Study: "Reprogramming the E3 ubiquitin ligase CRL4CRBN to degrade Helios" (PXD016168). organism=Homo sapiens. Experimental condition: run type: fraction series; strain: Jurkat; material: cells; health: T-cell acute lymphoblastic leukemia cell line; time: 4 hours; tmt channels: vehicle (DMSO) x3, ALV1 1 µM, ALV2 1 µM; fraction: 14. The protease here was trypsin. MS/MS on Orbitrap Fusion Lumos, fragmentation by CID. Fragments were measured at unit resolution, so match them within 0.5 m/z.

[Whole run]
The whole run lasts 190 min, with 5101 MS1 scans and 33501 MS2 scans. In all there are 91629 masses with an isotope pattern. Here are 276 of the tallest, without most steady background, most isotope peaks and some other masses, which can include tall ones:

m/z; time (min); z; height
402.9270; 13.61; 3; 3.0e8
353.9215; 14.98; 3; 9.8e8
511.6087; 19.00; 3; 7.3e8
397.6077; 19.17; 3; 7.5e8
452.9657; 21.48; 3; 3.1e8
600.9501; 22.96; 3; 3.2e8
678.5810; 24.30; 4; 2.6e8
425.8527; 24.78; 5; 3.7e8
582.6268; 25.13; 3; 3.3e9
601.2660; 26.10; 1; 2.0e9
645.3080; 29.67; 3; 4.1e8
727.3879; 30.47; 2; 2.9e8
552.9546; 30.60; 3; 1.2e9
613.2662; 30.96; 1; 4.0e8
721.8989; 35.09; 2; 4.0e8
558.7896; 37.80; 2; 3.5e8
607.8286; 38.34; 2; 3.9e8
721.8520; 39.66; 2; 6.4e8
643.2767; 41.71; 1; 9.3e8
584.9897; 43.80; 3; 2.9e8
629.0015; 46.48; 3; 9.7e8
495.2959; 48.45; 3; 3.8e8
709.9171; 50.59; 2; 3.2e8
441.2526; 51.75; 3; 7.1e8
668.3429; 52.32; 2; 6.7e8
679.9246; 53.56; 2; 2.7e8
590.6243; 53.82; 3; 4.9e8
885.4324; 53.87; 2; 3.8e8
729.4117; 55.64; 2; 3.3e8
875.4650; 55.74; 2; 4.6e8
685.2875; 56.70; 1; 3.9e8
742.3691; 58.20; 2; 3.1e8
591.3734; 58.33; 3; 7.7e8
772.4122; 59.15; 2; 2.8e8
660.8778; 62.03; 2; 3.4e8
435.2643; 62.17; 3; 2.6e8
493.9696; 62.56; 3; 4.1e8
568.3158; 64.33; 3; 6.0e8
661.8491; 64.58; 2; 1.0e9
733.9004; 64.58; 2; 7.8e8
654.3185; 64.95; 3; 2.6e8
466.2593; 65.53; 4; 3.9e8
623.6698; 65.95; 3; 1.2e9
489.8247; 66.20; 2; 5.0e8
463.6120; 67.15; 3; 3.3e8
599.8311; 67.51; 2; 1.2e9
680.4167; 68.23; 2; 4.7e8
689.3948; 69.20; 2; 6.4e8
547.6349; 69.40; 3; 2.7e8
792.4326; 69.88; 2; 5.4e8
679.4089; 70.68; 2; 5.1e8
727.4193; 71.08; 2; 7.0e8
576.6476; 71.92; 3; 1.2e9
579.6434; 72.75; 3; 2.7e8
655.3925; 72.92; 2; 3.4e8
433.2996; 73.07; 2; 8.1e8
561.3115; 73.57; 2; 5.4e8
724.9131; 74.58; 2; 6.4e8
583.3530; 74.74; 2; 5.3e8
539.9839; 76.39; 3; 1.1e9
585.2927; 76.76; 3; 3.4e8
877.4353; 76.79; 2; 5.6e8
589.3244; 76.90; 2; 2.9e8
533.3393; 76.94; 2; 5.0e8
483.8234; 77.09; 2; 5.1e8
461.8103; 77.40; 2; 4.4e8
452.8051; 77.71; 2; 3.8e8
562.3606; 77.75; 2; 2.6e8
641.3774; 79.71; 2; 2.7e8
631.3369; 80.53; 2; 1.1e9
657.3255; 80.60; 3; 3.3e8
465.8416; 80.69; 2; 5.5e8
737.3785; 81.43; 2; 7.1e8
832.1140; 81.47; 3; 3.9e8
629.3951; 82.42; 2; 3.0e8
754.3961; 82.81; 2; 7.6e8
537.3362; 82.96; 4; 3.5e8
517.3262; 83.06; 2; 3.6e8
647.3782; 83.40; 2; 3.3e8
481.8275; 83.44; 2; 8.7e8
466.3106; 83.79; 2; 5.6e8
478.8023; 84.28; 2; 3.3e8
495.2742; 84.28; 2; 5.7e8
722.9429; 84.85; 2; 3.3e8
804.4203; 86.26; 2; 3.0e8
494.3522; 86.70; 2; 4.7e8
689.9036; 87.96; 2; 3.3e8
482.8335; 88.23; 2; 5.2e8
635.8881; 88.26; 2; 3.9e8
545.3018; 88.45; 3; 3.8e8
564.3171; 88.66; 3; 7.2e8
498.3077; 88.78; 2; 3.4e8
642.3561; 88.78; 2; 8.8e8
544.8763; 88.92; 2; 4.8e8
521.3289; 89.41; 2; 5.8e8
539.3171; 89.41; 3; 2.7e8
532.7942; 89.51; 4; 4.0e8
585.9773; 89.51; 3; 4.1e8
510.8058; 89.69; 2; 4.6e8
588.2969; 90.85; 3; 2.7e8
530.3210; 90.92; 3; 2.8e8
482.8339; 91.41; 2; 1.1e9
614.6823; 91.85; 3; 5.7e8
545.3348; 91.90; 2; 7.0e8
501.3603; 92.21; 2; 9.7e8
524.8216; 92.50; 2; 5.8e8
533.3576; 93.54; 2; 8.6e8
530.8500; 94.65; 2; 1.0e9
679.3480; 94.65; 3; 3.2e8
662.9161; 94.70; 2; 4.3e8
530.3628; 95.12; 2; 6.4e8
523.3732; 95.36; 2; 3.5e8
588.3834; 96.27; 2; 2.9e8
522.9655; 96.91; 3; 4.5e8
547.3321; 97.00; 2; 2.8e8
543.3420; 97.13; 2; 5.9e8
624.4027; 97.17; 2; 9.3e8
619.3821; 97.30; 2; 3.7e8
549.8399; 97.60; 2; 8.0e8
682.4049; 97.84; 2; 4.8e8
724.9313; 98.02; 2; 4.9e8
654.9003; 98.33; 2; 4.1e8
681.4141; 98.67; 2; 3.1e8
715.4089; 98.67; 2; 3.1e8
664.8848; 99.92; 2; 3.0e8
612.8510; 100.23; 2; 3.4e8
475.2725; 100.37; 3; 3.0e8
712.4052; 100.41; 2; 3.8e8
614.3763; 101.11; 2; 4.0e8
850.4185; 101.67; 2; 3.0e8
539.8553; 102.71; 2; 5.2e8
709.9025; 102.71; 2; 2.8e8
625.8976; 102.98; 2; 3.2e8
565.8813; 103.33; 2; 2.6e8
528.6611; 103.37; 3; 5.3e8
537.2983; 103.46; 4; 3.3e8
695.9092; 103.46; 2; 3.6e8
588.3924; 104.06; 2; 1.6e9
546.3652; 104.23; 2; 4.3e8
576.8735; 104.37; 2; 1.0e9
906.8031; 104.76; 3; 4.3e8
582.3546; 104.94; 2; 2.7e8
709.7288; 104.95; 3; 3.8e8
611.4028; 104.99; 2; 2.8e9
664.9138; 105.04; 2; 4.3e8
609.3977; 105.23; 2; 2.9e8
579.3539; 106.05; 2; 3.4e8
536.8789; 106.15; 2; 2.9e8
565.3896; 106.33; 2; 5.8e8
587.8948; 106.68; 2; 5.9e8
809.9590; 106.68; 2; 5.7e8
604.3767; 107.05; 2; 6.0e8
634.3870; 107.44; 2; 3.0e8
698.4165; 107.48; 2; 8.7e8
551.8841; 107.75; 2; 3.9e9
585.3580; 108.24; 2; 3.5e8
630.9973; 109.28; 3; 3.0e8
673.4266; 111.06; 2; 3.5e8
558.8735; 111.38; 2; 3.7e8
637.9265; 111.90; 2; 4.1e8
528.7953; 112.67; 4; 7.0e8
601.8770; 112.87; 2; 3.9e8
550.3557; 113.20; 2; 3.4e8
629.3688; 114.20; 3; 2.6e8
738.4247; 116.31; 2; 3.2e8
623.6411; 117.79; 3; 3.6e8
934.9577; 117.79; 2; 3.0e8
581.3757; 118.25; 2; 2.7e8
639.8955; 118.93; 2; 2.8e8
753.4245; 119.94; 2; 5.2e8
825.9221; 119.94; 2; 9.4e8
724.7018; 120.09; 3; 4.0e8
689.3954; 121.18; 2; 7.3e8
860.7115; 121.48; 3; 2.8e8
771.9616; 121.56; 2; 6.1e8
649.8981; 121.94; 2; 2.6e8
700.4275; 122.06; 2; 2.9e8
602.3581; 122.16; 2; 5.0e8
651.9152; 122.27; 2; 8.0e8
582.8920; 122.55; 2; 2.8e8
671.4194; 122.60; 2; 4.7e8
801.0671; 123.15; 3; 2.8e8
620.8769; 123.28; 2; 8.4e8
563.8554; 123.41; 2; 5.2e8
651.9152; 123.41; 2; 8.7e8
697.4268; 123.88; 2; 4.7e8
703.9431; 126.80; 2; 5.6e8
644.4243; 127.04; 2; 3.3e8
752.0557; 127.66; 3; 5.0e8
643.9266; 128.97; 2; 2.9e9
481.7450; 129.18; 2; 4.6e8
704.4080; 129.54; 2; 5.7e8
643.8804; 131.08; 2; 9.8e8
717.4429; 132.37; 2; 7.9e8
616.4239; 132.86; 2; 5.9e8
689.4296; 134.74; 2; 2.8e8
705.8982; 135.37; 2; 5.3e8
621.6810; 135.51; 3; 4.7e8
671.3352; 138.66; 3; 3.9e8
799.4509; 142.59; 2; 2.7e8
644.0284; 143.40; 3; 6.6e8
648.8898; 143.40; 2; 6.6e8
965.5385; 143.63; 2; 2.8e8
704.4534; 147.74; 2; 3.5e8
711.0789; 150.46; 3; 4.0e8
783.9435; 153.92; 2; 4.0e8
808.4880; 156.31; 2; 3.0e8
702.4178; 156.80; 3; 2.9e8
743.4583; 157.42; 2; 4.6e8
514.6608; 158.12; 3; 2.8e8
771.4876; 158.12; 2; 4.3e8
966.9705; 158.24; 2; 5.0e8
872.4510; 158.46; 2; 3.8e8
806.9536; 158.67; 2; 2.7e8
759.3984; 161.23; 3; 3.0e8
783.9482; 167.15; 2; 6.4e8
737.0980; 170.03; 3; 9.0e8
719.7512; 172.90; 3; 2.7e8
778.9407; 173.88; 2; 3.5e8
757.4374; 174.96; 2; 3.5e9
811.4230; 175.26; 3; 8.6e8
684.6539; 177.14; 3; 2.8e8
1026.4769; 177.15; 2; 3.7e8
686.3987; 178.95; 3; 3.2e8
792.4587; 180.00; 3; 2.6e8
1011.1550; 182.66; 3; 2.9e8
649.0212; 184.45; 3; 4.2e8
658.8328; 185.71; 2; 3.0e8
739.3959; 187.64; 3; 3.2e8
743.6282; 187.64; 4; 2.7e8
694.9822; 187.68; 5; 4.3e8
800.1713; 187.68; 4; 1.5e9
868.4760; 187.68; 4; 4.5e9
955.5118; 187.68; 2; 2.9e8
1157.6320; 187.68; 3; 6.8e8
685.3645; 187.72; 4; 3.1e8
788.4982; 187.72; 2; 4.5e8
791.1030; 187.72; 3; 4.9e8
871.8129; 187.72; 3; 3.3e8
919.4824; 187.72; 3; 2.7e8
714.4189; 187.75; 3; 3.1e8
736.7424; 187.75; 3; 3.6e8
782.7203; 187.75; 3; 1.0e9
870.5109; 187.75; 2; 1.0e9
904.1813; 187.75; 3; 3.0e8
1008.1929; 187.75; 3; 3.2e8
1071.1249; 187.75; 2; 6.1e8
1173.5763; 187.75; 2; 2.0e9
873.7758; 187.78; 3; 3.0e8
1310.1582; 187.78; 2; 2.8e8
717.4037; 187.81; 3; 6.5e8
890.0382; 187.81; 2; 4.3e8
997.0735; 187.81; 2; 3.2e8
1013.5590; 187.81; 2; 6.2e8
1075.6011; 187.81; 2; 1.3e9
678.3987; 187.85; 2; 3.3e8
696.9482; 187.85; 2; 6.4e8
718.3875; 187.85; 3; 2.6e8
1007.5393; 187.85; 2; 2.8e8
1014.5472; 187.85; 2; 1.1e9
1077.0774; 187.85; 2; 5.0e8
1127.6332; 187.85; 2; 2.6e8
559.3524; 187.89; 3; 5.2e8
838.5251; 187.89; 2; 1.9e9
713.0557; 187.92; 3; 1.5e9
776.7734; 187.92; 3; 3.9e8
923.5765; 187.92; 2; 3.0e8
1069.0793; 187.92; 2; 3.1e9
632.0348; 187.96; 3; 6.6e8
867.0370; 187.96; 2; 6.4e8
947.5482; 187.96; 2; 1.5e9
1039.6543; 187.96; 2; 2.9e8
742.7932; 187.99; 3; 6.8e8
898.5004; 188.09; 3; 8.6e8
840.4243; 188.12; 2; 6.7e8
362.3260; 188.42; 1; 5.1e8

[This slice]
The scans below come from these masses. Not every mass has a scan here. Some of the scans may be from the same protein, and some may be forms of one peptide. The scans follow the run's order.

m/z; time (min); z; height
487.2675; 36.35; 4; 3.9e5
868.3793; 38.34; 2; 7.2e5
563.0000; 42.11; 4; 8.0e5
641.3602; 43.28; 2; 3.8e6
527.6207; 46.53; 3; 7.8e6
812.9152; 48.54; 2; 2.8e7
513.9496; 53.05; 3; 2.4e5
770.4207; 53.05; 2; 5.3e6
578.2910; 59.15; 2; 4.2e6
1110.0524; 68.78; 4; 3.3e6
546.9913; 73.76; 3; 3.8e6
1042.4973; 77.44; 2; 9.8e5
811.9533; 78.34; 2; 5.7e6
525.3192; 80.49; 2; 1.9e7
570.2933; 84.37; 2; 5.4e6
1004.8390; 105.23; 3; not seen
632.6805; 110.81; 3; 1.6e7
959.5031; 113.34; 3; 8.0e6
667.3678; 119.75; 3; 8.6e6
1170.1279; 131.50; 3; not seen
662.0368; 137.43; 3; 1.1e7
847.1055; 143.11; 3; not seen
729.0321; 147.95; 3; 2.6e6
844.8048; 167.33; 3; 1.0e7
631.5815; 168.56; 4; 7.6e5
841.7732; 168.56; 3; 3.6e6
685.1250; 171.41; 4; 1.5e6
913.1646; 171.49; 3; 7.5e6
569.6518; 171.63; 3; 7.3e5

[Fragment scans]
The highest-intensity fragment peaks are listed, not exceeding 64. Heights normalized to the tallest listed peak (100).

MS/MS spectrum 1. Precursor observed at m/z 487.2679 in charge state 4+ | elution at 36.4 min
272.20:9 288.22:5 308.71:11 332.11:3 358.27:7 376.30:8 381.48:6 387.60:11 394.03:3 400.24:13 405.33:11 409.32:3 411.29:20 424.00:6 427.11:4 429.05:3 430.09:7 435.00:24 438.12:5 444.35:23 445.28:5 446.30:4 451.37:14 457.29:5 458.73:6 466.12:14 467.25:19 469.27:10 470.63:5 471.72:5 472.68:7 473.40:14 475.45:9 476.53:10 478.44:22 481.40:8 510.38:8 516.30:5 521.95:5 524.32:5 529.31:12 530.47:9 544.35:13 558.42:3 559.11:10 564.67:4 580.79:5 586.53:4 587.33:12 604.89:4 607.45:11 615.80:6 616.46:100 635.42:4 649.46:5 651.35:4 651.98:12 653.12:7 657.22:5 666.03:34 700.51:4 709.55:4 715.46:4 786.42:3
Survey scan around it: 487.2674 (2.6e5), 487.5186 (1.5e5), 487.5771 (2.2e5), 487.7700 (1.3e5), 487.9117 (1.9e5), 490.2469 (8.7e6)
Candidate: [TMT6plex]-IM[Oxidation]VHPHVTAVSEQPR
Match confidence: 95%
Labelled peaks: 272.20 y(2) | 308.71 y(5)++ | 400.24 y(3) | 444.35 y(8)++ or b(10)+++ | 529.31 y(4) | 607.45 b(9)-H2O++ | 616.46 y(5) or b(9)++ | 666.03 b(10)++ | 715.46 y(6) | 786.42 y(7)

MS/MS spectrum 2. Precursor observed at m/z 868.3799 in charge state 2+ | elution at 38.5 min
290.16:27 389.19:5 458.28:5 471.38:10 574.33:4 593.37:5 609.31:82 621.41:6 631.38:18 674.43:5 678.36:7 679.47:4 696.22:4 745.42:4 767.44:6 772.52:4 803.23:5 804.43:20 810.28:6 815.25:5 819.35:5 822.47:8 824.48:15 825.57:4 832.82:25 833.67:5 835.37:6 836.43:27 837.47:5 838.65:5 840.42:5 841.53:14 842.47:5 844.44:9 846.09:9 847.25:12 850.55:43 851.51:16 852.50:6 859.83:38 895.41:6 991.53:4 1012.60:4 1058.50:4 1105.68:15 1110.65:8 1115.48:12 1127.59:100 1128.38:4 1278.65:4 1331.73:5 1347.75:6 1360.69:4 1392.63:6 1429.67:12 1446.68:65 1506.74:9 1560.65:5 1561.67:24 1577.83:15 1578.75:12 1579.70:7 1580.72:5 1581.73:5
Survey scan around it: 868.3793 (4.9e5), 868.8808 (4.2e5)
Candidate: [TMT6plex]-NNYGYGNDGFDDR
Match confidence: 99%
Labelled peaks: 290.16 y(2) | 458.28 b(2) | 593.37 a(3) | 609.31 y(5) | 621.41 b(3) | 678.36 b(4) | 679.47 b(4) M+1 | 824.48 b(5)-NH3 | 825.57 b(5)-NH3 M+1 | 841.53 b(5) | 842.47 b(5) M+1 | 859.83 precursor-H2O++ | 895.41 y(8) | 1012.60 b(7) | 1058.50 y(9) | 1110.65 b(8)-NH3 | 1115.48 y(10) | 1127.59 b(8) | 1278.65 y(11) | 1331.73 b(10) | 1392.63 y(12) | 1429.67 b(11)-NH3 | 1446.68 b(11) | 1561.67 b(12)

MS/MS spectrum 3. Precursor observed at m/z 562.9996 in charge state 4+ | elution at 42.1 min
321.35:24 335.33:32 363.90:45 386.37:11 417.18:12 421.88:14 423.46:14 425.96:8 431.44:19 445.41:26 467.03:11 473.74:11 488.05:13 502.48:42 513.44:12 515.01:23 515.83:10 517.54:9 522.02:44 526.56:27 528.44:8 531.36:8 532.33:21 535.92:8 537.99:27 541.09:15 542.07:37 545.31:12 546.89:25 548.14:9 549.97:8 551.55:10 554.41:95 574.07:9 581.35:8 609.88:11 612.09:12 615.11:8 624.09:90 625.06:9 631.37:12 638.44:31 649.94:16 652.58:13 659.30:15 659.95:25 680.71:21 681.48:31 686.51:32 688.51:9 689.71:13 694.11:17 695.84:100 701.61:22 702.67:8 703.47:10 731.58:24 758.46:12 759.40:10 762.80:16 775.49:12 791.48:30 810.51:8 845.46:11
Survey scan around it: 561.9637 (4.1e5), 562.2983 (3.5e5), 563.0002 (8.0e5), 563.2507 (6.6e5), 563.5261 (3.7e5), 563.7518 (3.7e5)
Candidate: [TMT6plex]-GMGGHGYGGAGDASSGFHGGHF
Match confidence: 99%
Labelled peaks: 335.33 b(5)++ | 363.90 b(6)++ | 417.18 y(4) | 502.48 b(9)++ or y(10)++ | 532.33 b(4) | 537.99 b(10)++ | 554.41 y(5) | 624.09 y(13)++ or b(12)++ | 652.58 y(14)++ | 701.61 y(6) | 702.67 y(6) M+1 | 758.46 y(7) | 845.46 y(8)

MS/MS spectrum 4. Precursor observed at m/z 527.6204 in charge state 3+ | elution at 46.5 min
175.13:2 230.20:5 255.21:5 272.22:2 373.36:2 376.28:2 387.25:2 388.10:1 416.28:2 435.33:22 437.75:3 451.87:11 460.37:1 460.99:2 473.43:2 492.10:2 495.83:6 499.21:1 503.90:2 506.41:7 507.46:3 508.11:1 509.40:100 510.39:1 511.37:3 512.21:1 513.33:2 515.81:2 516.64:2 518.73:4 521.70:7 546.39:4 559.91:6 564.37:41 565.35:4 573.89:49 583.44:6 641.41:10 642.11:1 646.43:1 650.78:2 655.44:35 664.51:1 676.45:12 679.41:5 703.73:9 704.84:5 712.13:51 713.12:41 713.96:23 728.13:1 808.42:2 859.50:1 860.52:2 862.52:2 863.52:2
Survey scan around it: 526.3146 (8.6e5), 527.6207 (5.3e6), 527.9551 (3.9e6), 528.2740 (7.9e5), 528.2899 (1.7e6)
Candidate: [TMT6plex]-WK[TMT6plex]EDEYPR
Match confidence: 99%
Labelled peaks: 175.13 y(1) | 255.21 y(2)-NH3 | 272.22 y(2) | 416.28 b(1) | 435.33 y(3) | 451.87 b(3)++ | 509.40 b(4)++ | 564.37 y(4) | 565.35 y(4) M+1 | 573.89 b(5)++ | 583.44 y(7)++ | 655.44 b(6)++ | 679.41 y(5) | 703.73 b(7)++

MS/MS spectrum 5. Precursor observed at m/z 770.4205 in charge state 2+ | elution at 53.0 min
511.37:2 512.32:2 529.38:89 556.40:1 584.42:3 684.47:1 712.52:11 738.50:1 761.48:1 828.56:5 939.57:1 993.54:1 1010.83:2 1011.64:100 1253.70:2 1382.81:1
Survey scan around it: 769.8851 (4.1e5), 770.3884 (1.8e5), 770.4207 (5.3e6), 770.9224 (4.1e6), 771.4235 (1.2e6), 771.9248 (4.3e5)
Candidate: [TMT6plex]-GPSLQPSDPSLGR
Match confidence: 90%
Labelled peaks: 511.37 y(5)-H2O | 529.38 y(5) | 584.42 b(4) | 712.52 b(5) | 828.56 y(8) | 939.57 y(9)-NH3 | 1011.64 b(8)

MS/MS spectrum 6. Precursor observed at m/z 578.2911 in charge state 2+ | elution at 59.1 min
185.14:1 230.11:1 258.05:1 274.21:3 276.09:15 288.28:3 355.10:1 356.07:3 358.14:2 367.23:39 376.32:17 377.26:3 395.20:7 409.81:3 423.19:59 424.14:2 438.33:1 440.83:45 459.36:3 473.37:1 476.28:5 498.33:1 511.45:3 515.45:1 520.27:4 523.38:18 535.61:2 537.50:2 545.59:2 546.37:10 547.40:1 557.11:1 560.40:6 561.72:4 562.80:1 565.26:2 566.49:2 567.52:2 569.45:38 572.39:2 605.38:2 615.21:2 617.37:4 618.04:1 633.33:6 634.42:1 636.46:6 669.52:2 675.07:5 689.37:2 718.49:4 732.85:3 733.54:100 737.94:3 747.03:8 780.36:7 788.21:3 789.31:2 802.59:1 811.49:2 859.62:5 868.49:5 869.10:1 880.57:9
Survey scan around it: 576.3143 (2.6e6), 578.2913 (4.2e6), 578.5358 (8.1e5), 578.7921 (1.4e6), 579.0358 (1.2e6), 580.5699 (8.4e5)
Candidate: C[Carbamidomethyl]DFPIM[Oxidation]K[TMT6plex]
Match confidence: 99%
Labelled peaks: 276.09 b(2) | 367.23 y(4)++ | 376.32 y(1) | 377.26 y(1) M+1 | 395.20 a(3) | 423.19 b(3) | 424.14 b(3) M+1 | 440.83 y(5)++ | 520.27 b(4) | 523.38 y(2) | 569.45 precursor-H2O++ | 633.33 b(5) | 634.42 b(5) M+1 | 636.46 y(3) | 733.54 y(4) | 780.36 b(6) | 880.57 y(5)

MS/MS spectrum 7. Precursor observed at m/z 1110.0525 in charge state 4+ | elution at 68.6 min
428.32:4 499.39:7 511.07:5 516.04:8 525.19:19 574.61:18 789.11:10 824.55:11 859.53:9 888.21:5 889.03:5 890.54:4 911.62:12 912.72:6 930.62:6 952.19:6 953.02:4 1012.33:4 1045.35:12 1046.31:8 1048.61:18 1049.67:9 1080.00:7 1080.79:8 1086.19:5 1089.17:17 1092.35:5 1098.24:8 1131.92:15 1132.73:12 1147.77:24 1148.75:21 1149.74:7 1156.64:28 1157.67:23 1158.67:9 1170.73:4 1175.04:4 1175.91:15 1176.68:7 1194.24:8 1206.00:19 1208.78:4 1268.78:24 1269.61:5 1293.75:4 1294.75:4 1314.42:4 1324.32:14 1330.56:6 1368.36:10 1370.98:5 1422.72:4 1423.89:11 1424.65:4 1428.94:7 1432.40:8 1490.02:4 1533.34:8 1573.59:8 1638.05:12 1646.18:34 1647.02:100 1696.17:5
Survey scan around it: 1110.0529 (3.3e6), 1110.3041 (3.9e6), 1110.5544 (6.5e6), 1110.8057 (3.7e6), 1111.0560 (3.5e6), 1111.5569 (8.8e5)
Candidate: [TMT6plex]-VVAPVESHVPESN[Deamidated]QAQGESPAANEGTTVQHPEAPQEEK[TMT6plex]
Match confidence: 40%
Could also be: [TMT6plex]-VVAPVESHVPESNQ[Deamidated]AQGESPAANEGTTVQHPEAPQEEK[TMT6plex] 15%; [TMT6plex]-VVAPVESHVPESNQAQGESPAAN[Deamidated]EGTTVQHPEAPQEEK[TMT6plex] 15%; [TMT6plex]-VVAPVESHVPESNQAQ[Deamidated]GESPAANEGTTVQHPEAPQEEK[TMT6plex] 10%
The fragments leave the site open.
Labelled peaks, taking the likeliest candidate: 428.32 b(2) | 499.39 b(3) | 516.04 b(8)-H2O++ | 525.19 b(8)++ | 574.61 b(9)++ | 824.55 b(6) | 859.53 y(5) | 890.54 y(14)++ | 911.62 b(7) | 912.72 b(7) M+1 | 930.62 y(6) | 952.19 b(16)++ | 1045.35 b(18)++ | 1048.61 b(8) | 1049.67 b(8) M+1 | 1131.92 y(19)++ | 1147.77 b(9) | 1148.75 b(9) M+1 | 1156.64 y(8) | 1157.67 y(8) M+1 | 1175.04 y(20)++ | 1293.75 y(9) | 1294.75 y(9) M+1 | 1422.72 y(25)-H2O++ | 1646.18 y(29)++

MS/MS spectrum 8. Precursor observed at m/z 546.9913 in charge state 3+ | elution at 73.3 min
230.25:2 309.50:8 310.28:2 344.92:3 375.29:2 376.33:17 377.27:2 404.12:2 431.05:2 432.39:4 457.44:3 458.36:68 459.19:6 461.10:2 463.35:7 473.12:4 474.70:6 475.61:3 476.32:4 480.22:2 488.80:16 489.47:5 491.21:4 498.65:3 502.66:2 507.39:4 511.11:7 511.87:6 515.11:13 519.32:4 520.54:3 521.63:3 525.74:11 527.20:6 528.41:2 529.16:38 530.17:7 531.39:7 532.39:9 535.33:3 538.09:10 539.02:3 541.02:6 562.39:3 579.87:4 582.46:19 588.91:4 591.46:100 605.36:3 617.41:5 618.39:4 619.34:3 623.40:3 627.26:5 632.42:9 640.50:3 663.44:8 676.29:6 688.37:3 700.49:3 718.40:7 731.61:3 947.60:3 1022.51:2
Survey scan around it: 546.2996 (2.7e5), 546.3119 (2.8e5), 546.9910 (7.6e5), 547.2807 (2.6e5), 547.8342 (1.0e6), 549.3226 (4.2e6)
Candidate: [TMT6plex]-LDPHGGGLLSSK[TMT6plex]
Match confidence: 99%
Labelled peaks: 376.33 y(1) | 377.27 y(1) M+1 | 458.36 b(2) | 459.19 b(2) M+1 | 463.35 y(2) | 488.80 b(8)++ | 532.39 y(3)-H2O | 582.46 y(10)-H2O++ | 588.91 b(10)++ | 591.46 y(10)++ | 632.42 b(11)++ | 663.44 y(4) | 947.60 y(8)

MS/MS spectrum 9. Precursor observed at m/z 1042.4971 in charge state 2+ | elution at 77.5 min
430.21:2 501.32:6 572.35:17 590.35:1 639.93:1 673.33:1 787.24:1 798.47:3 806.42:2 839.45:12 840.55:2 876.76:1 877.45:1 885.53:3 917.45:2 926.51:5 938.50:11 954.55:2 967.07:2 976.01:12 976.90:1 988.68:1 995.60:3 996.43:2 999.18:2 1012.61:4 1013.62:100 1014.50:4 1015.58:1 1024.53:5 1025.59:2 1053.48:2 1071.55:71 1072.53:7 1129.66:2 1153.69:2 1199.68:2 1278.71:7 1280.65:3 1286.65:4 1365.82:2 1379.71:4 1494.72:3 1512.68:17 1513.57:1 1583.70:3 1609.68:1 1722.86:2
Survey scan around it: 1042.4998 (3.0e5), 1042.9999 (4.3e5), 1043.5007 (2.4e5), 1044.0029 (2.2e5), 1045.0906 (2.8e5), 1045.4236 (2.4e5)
Candidate: [TMT6plex]-AEAAPESQPPASEDLEVD
Match confidence: 99%
Labelled peaks: 430.21 b(2) | 501.32 b(3) | 572.35 b(4) | 590.35 y(5) | 798.47 b(6) | 806.42 y(7) | 877.45 y(8) | 885.53 b(7) | 995.60 b(8)-H2O | 1013.62 b(8) | 1014.50 b(8) M+1 | 1053.48 y(10)-H2O | 1071.55 y(10) | 1072.53 y(10) M+1 | 1199.68 y(11) | 1278.71 b(11) | 1286.65 y(12) | 1365.82 b(12) | 1512.68 y(14) | 1513.57 y(14) M+1 | 1583.70 y(15) | 1722.86 b(15)

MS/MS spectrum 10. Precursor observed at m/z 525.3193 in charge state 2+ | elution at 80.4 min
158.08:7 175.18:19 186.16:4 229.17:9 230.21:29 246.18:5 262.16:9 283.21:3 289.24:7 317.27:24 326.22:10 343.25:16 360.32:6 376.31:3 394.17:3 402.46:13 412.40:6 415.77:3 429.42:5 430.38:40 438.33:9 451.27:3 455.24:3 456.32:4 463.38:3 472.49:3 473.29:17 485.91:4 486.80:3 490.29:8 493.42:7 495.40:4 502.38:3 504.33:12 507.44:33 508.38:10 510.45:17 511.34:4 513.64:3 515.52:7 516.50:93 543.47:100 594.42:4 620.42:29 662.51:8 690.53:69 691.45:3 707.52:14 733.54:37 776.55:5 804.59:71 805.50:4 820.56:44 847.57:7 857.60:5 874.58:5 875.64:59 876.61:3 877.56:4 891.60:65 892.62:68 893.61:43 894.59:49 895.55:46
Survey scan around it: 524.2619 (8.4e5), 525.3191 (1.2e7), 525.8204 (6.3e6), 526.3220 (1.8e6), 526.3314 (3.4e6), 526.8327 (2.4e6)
Candidate: [TMT6plex]-SLLFNAR
Match confidence: 99%
Labelled peaks: 175.18 y(1) | 229.17 y(2)-NH3 | 246.18 y(2) | 289.24 a(1) | 317.27 b(1) | 343.25 y(3)-NH3 | 360.32 y(3) | 402.46 a(2) | 412.40 b(2)-H2O | 430.38 b(2) | 490.29 y(4)-NH3 | 507.44 y(4) | 508.38 y(4) M+1 | 515.52 a(3) | 516.50 precursor-H2O++ | 543.47 b(3) | 620.42 y(5) | 662.51 a(4) | 690.53 b(4) | 691.45 b(4) M+1 | 733.54 y(6) | 776.55 a(5) | 804.59 b(5) | 805.50 b(5) M+1 | 847.57 a(6) | 857.60 b(6)-H2O | 875.64 b(6) | 876.61 b(6) M+1

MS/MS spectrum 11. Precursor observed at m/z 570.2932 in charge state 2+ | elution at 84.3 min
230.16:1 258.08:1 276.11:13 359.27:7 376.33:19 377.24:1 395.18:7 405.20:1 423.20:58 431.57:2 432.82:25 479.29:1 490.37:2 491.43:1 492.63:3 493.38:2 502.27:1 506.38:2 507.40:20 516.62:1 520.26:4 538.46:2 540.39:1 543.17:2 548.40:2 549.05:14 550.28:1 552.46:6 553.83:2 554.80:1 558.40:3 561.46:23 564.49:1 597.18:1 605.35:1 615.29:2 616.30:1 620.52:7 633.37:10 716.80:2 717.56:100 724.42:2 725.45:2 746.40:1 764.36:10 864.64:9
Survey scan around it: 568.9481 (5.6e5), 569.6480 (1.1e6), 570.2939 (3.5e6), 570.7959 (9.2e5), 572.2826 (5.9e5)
Compared with scan 6, this peptide measures about 16.00 Da lighter. Shared peaks include scan 6's b(2), b(3), b(4), b(5) and y(1). Shifted by that mass: that scan's b(6) to 764.36, y(2) to 507.40, y(3) to 620.52, y(4) to 717.56, y(5) to 864.64.
Candidate: C[Carbamidomethyl]DFPIMK[TMT6plex]
Match confidence: 99%
Labelled peaks: 276.11 b(2) | 376.33 y(1) | 377.24 y(1) M+1 | 395.18 a(3) | 423.20 b(3) | 432.82 y(5)++ | 507.40 y(2) | 520.26 b(4) | 561.46 precursor-H2O++ | 620.52 y(3) | 633.37 b(5) | 717.56 y(4) | 764.36 b(6) | 864.64 y(5)

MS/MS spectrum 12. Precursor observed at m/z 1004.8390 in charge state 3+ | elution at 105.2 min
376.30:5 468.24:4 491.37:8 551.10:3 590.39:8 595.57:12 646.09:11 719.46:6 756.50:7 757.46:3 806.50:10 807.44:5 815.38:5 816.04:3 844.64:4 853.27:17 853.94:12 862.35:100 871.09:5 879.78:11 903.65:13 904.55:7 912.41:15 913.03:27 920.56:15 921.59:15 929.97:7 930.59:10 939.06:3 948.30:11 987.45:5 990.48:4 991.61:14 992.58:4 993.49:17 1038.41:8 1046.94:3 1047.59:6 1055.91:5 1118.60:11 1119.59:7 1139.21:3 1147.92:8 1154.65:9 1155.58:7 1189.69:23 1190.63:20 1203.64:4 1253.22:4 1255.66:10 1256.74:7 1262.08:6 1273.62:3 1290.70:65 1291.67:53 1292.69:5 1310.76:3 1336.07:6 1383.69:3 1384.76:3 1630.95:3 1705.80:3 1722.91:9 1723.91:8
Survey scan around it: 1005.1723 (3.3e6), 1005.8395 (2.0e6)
Candidate: [TMT6plex]-LPNSDFSQATPNQQTYANSEVDK[TMT6plex]
Match confidence: 99%
Labelled peaks: 376.30 y(1) | 491.37 y(2) | 590.39 y(3) | 595.57 b(9)++ | 646.09 b(10)++ | 719.46 y(4) | 806.50 y(5) | 807.44 y(5) M+1 | 815.38 b(13)++ | 862.35 y(13)++ | 879.78 b(14)++ | 903.65 b(6) or y(14)-H2O++ | 912.41 y(14)++ | 920.56 y(6) | 929.97 b(15)++ | 939.06 y(15)-H2O++ | 948.30 y(15)++ | 990.48 b(7) | 991.61 y(7) | 992.58 y(7) M+1 | 1118.60 b(8) | 1119.59 b(8) M+1 | 1154.65 y(8) | 1155.58 y(8) M+1 | 1189.69 b(9) | 1190.63 b(9) M+1 | 1255.66 y(9) | 1256.74 y(9) M+1 | 1273.62 b(10)-NH3 | 1290.70 b(10) | 1291.67 b(10) M+1 | 1383.69 y(10) | 1384.76 y(10) M+1 | 1722.91 y(13) | 1723.91 y(13) M+1

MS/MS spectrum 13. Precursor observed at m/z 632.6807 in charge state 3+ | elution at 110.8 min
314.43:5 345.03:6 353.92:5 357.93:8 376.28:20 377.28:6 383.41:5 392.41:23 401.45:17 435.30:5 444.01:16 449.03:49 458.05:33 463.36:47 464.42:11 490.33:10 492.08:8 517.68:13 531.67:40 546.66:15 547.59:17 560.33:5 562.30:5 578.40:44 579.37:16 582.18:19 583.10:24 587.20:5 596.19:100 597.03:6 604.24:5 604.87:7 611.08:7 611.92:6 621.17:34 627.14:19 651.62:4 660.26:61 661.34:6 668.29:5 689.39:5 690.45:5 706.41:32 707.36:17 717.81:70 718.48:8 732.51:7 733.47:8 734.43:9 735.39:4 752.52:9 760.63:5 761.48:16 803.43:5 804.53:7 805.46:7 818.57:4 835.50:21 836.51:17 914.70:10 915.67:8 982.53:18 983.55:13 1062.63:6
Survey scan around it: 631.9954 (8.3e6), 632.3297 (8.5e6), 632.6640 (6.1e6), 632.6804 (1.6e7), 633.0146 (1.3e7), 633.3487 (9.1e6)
Candidate: [TMT6plex]-FLHSSIFEQDSK[TMT6plex]
Match confidence: 99%
Labelled peaks: 353.92 y(4)++ | 376.28 y(1) | 401.45 b(5)++ | 449.03 b(6)-H2O++ | 458.05 b(6)++ | 463.36 y(2) | 464.42 y(2) M+1 | 490.33 b(2) | 492.08 y(6)++ | 531.67 b(7)++ | 560.33 y(3)-H2O | 578.40 y(3) | 579.37 y(3) M+1 | 596.19 b(8)++ | 660.26 b(9)++ | 689.39 y(4)-NH3 | 706.41 y(4) | 707.36 y(4) M+1 | 717.81 b(10)++ | 835.50 y(5) | 914.70 b(6) | 982.53 y(6) | 983.55 y(6) M+1

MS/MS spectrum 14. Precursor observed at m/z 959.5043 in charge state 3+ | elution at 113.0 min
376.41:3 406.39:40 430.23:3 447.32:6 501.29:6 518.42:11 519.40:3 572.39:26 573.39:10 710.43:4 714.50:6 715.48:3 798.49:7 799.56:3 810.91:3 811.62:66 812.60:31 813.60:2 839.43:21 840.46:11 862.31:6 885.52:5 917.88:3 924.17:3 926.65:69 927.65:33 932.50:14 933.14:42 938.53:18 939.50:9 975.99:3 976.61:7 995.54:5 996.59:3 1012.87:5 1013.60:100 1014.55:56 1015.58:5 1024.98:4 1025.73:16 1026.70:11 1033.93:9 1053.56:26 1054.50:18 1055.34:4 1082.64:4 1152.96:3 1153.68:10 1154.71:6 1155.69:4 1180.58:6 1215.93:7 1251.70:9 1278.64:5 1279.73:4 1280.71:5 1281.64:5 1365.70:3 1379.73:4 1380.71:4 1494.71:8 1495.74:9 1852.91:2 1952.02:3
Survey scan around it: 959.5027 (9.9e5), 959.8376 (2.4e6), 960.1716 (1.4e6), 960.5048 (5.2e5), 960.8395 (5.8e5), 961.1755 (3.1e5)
Relative to scan 9, the neutral mass is about 792.51 Da heavier. Recurring here: scan 9's b(2), b(3), b(4), b(6), b(7), b(8), b(11) and b(12).
Candidate: [TMT6plex]-AEAAPESQPPASEDLEVDPPVAAK[TMT6plex]
Match confidence: 99%
Labelled peaks: 376.41 y(1) | 406.39 y(6)++ | 430.23 b(2) | 447.32 y(2) | 501.29 b(3) | 518.42 y(3) | 519.40 y(3) M+1 | 572.39 b(4) | 573.39 b(4) M+1 | 714.50 y(5) | 715.48 y(5) M+1 | 798.49 b(6) | 799.56 b(6) M+1 | 811.62 y(6) | 812.60 y(6) M+1 | 885.52 b(7) | 926.65 y(7) | 927.65 y(7) M+1 | 932.50 y(16)++ | 975.99 b(17)++ | 995.54 b(8)-H2O | 1013.60 b(8) | 1014.55 b(8) M+1 | 1025.73 y(8) | 1026.70 y(8) M+1 | 1033.93 b(18)++ | 1278.64 b(11) | 1365.70 b(12) | 1494.71 b(13) | 1495.74 b(13) M+1

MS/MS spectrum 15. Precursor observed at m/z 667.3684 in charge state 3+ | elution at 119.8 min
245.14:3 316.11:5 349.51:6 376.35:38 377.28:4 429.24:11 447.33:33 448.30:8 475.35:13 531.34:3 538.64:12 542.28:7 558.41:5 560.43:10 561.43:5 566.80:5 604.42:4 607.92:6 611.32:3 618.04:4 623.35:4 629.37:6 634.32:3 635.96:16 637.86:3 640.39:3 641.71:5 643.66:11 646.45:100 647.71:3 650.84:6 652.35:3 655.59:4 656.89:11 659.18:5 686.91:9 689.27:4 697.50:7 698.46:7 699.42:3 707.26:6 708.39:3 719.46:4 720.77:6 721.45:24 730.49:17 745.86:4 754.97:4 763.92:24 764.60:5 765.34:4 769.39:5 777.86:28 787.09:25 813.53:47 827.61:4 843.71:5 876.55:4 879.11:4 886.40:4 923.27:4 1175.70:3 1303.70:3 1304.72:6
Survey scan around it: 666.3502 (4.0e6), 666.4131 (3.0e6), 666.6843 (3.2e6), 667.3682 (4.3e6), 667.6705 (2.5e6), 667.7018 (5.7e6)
Candidate: [TMT6plex]-QM[Oxidation]ELEQAVEHIAK[TMT6plex]
Match confidence: 99%
Labelled peaks: 376.35 y(1) | 377.28 y(1) M+1 | 429.24 y(2)-H2O | 447.33 y(2) | 448.30 y(2) M+1 | 538.64 b(7)++ | 560.43 y(3) | 634.32 b(3) | 643.66 b(9)-H2O++ | 652.35 b(9)++ | 697.50 y(4) | 730.49 b(4)-NH3 | 777.86 b(11)++ | 876.55 b(5) | 1303.70 b(9)

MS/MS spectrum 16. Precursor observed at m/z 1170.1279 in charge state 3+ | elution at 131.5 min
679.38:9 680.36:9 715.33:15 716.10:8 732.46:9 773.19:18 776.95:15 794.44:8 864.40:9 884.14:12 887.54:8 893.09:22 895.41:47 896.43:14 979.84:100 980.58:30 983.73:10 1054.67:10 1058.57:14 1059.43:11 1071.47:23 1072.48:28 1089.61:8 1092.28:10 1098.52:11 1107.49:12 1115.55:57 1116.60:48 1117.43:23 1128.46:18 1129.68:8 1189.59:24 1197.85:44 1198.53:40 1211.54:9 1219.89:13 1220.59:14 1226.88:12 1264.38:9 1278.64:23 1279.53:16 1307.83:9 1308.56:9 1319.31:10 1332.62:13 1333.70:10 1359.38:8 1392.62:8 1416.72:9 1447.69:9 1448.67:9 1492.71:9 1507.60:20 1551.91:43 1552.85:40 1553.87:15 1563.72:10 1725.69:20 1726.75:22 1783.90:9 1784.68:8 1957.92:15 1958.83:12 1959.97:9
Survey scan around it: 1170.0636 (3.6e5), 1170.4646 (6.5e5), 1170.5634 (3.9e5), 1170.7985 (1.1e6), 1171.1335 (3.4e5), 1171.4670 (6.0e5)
Compared with scan 2, the neutral mass is about 1772.62 Da heavier. The peaks in common include that scan's y(8), y(9), y(10), y(11) and y(12).
Candidate: [TMT6plex]-GGDGYDGGYGGFDDYGGYNNYGYGNDGFDDR
Match confidence: 90%
Labelled peaks: 679.38 b(5) | 794.44 b(6) | 895.41 y(8) | 896.43 y(8) M+1 | 1058.57 y(9) | 1059.43 y(9) M+1 | 1071.47 b(9) | 1115.55 y(10) | 1116.60 y(10) M+1 | 1128.46 b(10) | 1197.85 b(21)++ | 1219.89 y(22)++ | 1278.64 y(11) | 1279.53 y(11) M+1 | 1307.83 b(23)++ | 1332.62 b(12) | 1333.70 b(12) M+1 | 1392.62 y(12) | 1447.69 b(13) | 1448.67 b(13) M+1 | 1725.69 b(15)

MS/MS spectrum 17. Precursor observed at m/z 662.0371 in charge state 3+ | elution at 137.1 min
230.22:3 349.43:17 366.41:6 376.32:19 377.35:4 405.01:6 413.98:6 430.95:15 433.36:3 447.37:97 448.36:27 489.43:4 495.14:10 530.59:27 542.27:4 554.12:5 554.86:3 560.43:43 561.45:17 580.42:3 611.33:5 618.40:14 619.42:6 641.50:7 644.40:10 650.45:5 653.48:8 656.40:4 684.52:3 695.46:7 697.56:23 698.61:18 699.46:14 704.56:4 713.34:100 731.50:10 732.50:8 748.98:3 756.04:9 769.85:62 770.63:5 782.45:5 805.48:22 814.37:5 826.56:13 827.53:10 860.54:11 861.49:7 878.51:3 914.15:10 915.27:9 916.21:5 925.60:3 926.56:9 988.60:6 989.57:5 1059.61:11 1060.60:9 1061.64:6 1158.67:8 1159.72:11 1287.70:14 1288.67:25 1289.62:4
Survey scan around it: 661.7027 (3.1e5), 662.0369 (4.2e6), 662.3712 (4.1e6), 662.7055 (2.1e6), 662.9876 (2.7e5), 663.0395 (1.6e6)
Against scan 15, the neutral mass is about 15.99 Da lighter. Recurring here: that scan's y(1), y(2), y(3) and y(4). Shifted by that mass, divided by the ion's charge: scan 15's b(3) to 618.40, b(5) to 860.54, b(7)++ to 530.59, b(9) to 1287.70, b(9)++ to 644.40.
Candidate: [TMT6plex]-QMELEQAVEHIAK[TMT6plex]
Match confidence: 99%
Labelled peaks: 349.43 y(4)++ | 376.32 y(1) | 377.35 y(1) M+1 | 413.98 y(5)++ | 430.95 b(5)++ | 447.37 y(2) | 448.36 y(2) M+1 | 489.43 b(2) | 495.14 b(6)++ | 530.59 b(7)++ | 560.43 y(3) | 561.45 y(3) M+1 | 618.40 b(3) | 619.42 b(3) M+1 | 644.40 b(9)++ | 697.56 y(4) | 713.34 b(10)++ or b(4)-H2O | 731.50 b(4) | 769.85 b(11)++ | 826.56 y(5) | 860.54 b(5) | 861.49 b(5) M+1 | 925.60 y(6) | 988.60 b(6) | 1059.61 b(7) | 1060.60 b(7) M+1 | 1158.67 b(8) | 1287.70 b(9)

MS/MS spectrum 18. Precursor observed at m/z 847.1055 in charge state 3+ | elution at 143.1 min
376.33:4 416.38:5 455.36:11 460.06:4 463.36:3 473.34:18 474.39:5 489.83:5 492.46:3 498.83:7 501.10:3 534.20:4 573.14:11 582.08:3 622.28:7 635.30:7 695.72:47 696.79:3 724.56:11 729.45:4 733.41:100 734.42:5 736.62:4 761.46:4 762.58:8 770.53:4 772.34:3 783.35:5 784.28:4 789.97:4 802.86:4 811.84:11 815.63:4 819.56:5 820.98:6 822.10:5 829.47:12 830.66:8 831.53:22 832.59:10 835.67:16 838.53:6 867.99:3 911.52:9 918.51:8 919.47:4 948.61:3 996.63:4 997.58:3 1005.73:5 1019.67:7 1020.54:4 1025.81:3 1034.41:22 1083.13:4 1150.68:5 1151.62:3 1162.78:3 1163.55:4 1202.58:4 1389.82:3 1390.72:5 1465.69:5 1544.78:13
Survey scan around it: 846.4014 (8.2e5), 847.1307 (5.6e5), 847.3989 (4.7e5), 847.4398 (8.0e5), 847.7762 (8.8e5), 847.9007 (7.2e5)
Candidate: [TMT6plex]-SADAC[Carbamidomethyl]LTTINIMTSPNM[Oxidation]PK[TMT6plex]
Match confidence: 99%
Labelled peaks: 376.33 y(1) | 416.38 y(5)++ | 455.36 y(2)-H2O | 473.34 y(2) | 474.39 y(2) M+1 | 573.14 b(9)-H2O++ | 582.08 b(9)++ | 695.72 b(11)++ | 811.84 b(13)++ | 829.47 b(6)-H2O | 830.66 b(6)-H2O M+1 | 831.53 y(5) | 832.59 y(5) M+1 | 918.51 y(6) | 919.47 y(6) M+1 | 948.61 b(7) | 1019.67 y(7) | 1020.54 y(7) M+1 | 1034.41 b(17)++ | 1150.68 y(8) | 1151.62 y(8) M+1 | 1162.78 b(9) | 1389.82 b(11)

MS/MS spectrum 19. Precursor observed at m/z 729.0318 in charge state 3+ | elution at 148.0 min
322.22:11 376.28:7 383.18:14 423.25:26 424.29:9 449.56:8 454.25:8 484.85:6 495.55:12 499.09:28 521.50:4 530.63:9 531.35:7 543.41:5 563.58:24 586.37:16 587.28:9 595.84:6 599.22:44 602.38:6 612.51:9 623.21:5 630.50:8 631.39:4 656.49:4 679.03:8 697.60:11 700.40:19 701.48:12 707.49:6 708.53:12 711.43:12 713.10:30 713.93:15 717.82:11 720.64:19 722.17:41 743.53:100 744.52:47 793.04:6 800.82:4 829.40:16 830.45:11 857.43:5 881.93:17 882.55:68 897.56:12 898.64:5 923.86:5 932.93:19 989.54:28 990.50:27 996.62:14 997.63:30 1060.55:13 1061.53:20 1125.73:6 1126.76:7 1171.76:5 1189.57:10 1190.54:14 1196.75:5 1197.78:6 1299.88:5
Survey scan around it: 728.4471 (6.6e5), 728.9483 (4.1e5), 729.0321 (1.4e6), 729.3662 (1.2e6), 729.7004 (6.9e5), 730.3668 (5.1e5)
Candidate: [TMT6plex]-IAESLPGVEAC[Carbamidomethyl]ENYTFR
Match confidence: 99%
Labelled peaks: 322.22 y(2) | 423.25 y(3) | 424.29 y(3) M+1 | 495.55 y(7)++ | 499.09 b(8)++ | 530.63 y(8)++ | 543.41 b(3) | 563.58 b(9)++ | 586.37 y(4) | 599.22 b(10)++ | 612.51 b(4)-H2O | 630.50 b(4) | 631.39 b(4) M+1 | 679.03 b(11)++ | 700.40 y(5) | 713.10 y(12)-H2O++ | 722.17 y(12)++ | 743.53 b(5) or b(12)++ | 829.40 y(6) | 830.45 y(6) M+1 | 881.93 b(14)++ | 897.56 b(7) | 898.64 b(7) M+1 | 932.93 b(15)++ | 989.54 y(7) | 996.62 b(8) | 1060.55 y(8) | 1125.73 b(9) | 1189.57 y(9) | 1196.75 b(10)

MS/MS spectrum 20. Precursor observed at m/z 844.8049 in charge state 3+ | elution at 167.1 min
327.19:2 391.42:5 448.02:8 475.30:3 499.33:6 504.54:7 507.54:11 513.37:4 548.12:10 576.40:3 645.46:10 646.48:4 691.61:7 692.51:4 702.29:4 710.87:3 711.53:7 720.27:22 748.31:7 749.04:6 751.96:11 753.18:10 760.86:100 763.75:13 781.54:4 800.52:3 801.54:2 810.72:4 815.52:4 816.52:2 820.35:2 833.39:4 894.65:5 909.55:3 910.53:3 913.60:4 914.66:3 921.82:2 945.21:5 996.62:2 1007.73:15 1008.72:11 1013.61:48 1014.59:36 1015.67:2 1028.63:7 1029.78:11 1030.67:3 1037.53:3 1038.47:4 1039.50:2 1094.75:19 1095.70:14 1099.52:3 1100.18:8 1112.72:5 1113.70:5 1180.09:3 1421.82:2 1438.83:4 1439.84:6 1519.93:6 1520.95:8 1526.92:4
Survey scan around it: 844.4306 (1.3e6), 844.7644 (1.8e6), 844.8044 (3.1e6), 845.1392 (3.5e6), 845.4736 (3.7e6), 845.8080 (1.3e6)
Candidate: [TMT6plex]-TPAPQGLLSPTQVPTGLGLDGQR
Match confidence: 90%
Labelled peaks: 448.02 b(7)++ | 475.30 y(4) | 499.33 b(3) | 507.54 y(10)++ | 548.12 y(11)-H2O++ or b(9)++ | 645.46 y(6) | 646.48 y(6) M+1 | 720.27 y(14)++ | 760.86 b(13)++ | 763.75 y(15)++ | 781.54 b(6) | 815.52 y(8) | 816.52 y(8) M+1 | 894.65 b(7) | 996.62 y(10)-NH3 | 1007.73 b(8) | 1008.72 b(8) M+1 | 1013.61 y(10) | 1014.59 y(10) M+1 | 1029.78 b(19)++ | 1094.75 b(9) | 1095.70 b(9) M+1 | 1112.72 y(11) | 1438.83 y(14) | 1519.93 b(13)

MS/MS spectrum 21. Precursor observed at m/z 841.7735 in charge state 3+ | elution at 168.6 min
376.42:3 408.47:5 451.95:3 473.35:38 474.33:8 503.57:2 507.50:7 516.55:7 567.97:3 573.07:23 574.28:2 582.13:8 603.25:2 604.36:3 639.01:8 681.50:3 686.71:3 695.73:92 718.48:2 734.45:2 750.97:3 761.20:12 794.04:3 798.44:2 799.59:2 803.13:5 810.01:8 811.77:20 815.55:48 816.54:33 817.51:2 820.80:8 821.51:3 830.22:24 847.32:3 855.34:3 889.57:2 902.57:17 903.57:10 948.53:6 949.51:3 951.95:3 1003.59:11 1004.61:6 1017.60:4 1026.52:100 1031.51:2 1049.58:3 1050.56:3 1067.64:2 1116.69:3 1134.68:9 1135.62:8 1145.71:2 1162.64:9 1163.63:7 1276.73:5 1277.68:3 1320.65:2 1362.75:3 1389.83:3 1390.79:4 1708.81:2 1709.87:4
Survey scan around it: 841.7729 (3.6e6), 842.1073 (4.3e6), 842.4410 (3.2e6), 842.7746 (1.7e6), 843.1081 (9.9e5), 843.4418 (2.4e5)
Compared with scan 18, the neutral mass is about 16.00 Da lighter. Recurring here: that scan's b(7), b(9), b(9)++, b(11), b(11)++, b(13)++, y(1) and y(2). Moved by the same mass, divided by the ion's charge: scan 18's y(5) to 815.55, y(5)++ to 408.47, y(6) to 902.57, y(7) to 1003.59, y(8) to 1134.68.
Candidate: [TMT6plex]-SADAC[Carbamidomethyl]LTTINIMTSPNMPK[TMT6plex]
Match confidence: 99%
Labelled peaks: 376.42 y(1) | 408.47 y(5)++ | 451.95 y(6)++ | 473.35 y(2) | 474.33 y(2) M+1 | 567.97 y(8)++ | 573.07 b(9)-H2O++ | 582.13 b(9)++ | 604.36 y(3) | 639.01 b(10)++ | 681.50 y(10)++ | 695.73 b(11)++ | 718.48 y(4) | 734.45 b(5) | 761.20 b(12)++ | 811.77 b(13)++ | 815.55 y(5) | 830.22 y(13)-H2O++ | 847.32 b(6) | 902.57 y(6) | 948.53 b(7) | 949.51 b(7) M+1 | 1003.59 y(7) | 1004.61 y(7) M+1 | 1031.51 b(8)-H2O | 1049.58 b(8) | 1116.69 y(8)-H2O | 1134.68 y(8) | 1135.62 y(8) M+1 | 1162.64 b(9) | 1163.63 b(9) M+1 | 1276.73 b(10) | 1277.68 b(10) M+1 | 1389.83 b(11) | 1708.81 b(14)

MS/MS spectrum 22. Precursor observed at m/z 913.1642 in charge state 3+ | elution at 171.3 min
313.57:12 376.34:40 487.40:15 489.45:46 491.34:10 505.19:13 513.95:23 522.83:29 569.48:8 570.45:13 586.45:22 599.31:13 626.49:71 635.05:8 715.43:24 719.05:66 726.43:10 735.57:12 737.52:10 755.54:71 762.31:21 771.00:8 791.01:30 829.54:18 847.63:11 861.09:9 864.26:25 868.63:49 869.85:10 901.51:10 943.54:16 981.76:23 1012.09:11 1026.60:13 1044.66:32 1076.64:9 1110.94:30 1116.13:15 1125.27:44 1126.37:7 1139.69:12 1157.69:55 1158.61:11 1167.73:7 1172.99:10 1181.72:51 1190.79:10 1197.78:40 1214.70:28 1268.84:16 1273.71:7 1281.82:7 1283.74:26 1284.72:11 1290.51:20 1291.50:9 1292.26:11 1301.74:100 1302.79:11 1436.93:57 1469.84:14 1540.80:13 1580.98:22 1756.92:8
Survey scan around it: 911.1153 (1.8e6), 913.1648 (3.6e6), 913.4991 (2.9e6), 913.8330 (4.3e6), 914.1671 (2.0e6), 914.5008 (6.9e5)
Candidate: [TMT6plex]-QEVENNTLGSPAASELLEHLK[TMT6plex]
Match confidence: 99%
Labelled peaks: 376.34 y(1) | 487.40 b(2) | 489.45 y(2) | 491.34 y(6)++ | 522.83 b(7)++ | 569.48 b(3)-NH3 | 586.45 b(3) | 599.31 y(15)+++ or y(8)++ | 626.49 y(3) | 635.05 y(9)++ | 715.43 b(4) | 719.05 y(11)++ | 726.43 b(12)-H2O++ | 735.57 b(12)++ | 737.52 y(4)-H2O | 755.54 y(4) | 771.00 b(13)++ | 791.01 y(13)++ | 829.54 b(5) | 847.63 y(14)++ | 868.63 y(5) | 943.54 b(6) | 981.76 y(6) | 1012.09 y(17)++ | 1026.60 b(7)-H2O | 1044.66 b(7) | 1076.64 y(18)++ | 1110.94 y(7) | 1116.13 b(19)-H2O++ | 1125.27 b(19)++ | 1139.69 b(8)-H2O | 1157.69 b(8) | 1158.61 b(8) M+1 | 1181.72 b(20)++ | 1190.79 y(20)++ | 1197.78 y(8) | 1214.70 b(9) | 1268.84 y(9) | 1273.71 a(10) | 1283.74 b(10)-H2O | 1284.72 b(10)-H2O M+1 | 1301.74 b(10) | 1302.79 b(10) M+1 | 1436.93 y(11) | 1469.84 b(12) | 1540.80 b(13) | 1580.98 y(13) | 1756.92 b(15)

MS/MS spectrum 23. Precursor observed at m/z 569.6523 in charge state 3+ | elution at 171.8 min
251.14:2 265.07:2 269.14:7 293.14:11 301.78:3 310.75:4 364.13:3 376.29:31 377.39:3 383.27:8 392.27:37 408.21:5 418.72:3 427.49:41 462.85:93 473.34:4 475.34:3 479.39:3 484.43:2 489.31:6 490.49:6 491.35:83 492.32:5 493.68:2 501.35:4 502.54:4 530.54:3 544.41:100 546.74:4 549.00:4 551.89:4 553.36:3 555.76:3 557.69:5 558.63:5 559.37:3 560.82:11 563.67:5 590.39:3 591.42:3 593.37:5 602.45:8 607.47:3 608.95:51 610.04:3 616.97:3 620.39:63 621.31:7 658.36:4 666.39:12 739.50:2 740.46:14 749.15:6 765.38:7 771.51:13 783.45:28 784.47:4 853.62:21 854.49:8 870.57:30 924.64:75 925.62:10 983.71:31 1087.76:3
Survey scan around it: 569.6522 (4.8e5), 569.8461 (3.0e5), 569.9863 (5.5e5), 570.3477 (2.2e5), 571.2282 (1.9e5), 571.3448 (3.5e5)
Candidate: [TMT6plex]-SLYFLAYEDK[TMT6plex]
Match confidence: 99%
Labelled peaks: 310.75 y(3)++ | 376.29 y(1) | 377.39 y(1) M+1 | 392.27 y(4)++ | 427.49 b(5)++ | 462.85 b(6)++ | 473.34 y(2)-H2O | 484.43 y(6)++ | 491.35 y(2) | 492.32 y(2) M+1 | 544.41 b(7)++ | 593.37 b(3) | 602.45 y(3)-H2O | 608.95 b(8)++ | 620.39 y(3) | 621.31 y(3) M+1 | 666.39 b(9)++ | 740.46 b(4) | 783.45 y(4) | 784.47 y(4) M+1 | 853.62 b(5) | 924.64 b(6) | 925.62 b(6) M+1 | 1087.76 b(7)

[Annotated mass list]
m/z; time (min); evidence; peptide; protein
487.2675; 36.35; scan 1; [TMT6plex]-IM[Oxidation]VHPHVTAVSEQPR; SPEN
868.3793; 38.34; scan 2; [TMT6plex]-NNYGYGNDGFDDR; HNRNPH3
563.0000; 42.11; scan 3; [TMT6plex]-GMGGHGYGGAGDASSGFHGGHF; HNRNPH3
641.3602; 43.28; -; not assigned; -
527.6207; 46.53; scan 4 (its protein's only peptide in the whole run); [TMT6plex]-WK[TMT6plex]EDEYPR; KLHL15 (rests on one peptide)
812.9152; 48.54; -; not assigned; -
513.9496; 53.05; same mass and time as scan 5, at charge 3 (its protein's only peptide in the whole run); [TMT6plex]-GPSLQPSDPSLGR; CEP20 (rests on one peptide)
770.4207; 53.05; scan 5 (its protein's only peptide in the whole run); [TMT6plex]-GPSLQPSDPSLGR; CEP20 (rests on one peptide)
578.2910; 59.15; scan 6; C[Carbamidomethyl]DFPIM[Oxidation]K[TMT6plex]; GLO1
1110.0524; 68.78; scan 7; [TMT6plex]-VVAPVESHVPESN[Deamidated]QAQGESPAANEGTTVQHPEAPQEEK[TMT6plex] (only a guess); SPEN, if the peptide is right
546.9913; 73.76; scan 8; [TMT6plex]-LDPHGGGLLSSK[TMT6plex]; NIPBL
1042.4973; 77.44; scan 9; [TMT6plex]-AEAAPESQPPASEDLEVD; SPEN
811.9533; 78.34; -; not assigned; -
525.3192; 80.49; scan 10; [TMT6plex]-SLLFNAR; NIPBL
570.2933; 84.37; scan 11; C[Carbamidomethyl]DFPIMK[TMT6plex]; GLO1
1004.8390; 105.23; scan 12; [TMT6plex]-LPNSDFSQATPNQQTYANSEVDK[TMT6plex]; KMT2C
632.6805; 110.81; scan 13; [TMT6plex]-FLHSSIFEQDSK[TMT6plex]; SPEN
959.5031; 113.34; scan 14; [TMT6plex]-AEAAPESQPPASEDLEVDPPVAAK[TMT6plex]; SPEN
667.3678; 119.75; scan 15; [TMT6plex]-QM[Oxidation]ELEQAVEHIAK[TMT6plex]; SPEN
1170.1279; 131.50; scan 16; [TMT6plex]-GGDGYDGGYGGFDDYGGYNNYGYGNDGFDDR; HNRNPH3
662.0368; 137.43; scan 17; [TMT6plex]-QMELEQAVEHIAK[TMT6plex]; SPEN
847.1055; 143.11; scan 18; [TMT6plex]-SADAC[Carbamidomethyl]LTTINIMTSPNM[Oxidation]PK[TMT6plex]; NIPBL
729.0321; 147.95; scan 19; [TMT6plex]-IAESLPGVEAC[Carbamidomethyl]ENYTFR; KMT2C
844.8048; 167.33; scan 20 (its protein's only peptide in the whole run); [TMT6plex]-TPAPQGLLSPTQVPTGLGLDGQR; CABLES2 (rests on one peptide)
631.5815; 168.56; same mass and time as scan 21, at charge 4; [TMT6plex]-SADAC[Carbamidomethyl]LTTINIMTSPNMPK[TMT6plex]; NIPBL
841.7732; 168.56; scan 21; [TMT6plex]-SADAC[Carbamidomethyl]LTTINIMTSPNMPK[TMT6plex]; NIPBL
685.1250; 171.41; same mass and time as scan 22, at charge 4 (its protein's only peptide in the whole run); [TMT6plex]-QEVENNTLGSPAASELLEHLK[TMT6plex]; DBR1 (rests on one peptide)
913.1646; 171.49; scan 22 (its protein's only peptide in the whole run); [TMT6plex]-QEVENNTLGSPAASELLEHLK[TMT6plex]; DBR1 (rests on one peptide)
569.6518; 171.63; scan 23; [TMT6plex]-SLYFLAYEDK[TMT6plex]; GLO1

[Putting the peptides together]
- Scans 1, 9, 13, 14, 15 and 17: 5 peptides of Msx2-interacting protein (SPEN, Q96T58). These scans cover residues 1530-1541, 1791-1814, 2168-2180 and 3197-3211 of its 3664 residues. Scan 7 may belong here too.
- Scans 2, 3 and 16: 3 peptides of Heterogeneous nuclear ribonucleoprotein H3 (HNRNPH3, P31942). These scans cover residues 139-169 and 175-196 of its 346 residues.
- Scans 6, 11 and 23: 2 peptides of Lactoylglutathione lyase (GLO1, Q04760). These scans cover residues 61-67 and 69-78 of its 184 residues.
- Scans 8, 10, 18 and 21: 3 peptides of Nipped-B-like protein (NIPBL, Q6KC79). These scans cover residues 39-45, 1307-1325 and 1358-1369 of its 2804 residues.
- Scans 12 and 19: 2 peptides of Histone-lysine N-methyltransferase 2C (KMT2C, Q8NEZ4). These scans cover residues 3684-3706 and 4674-4690 of its 4911 residues.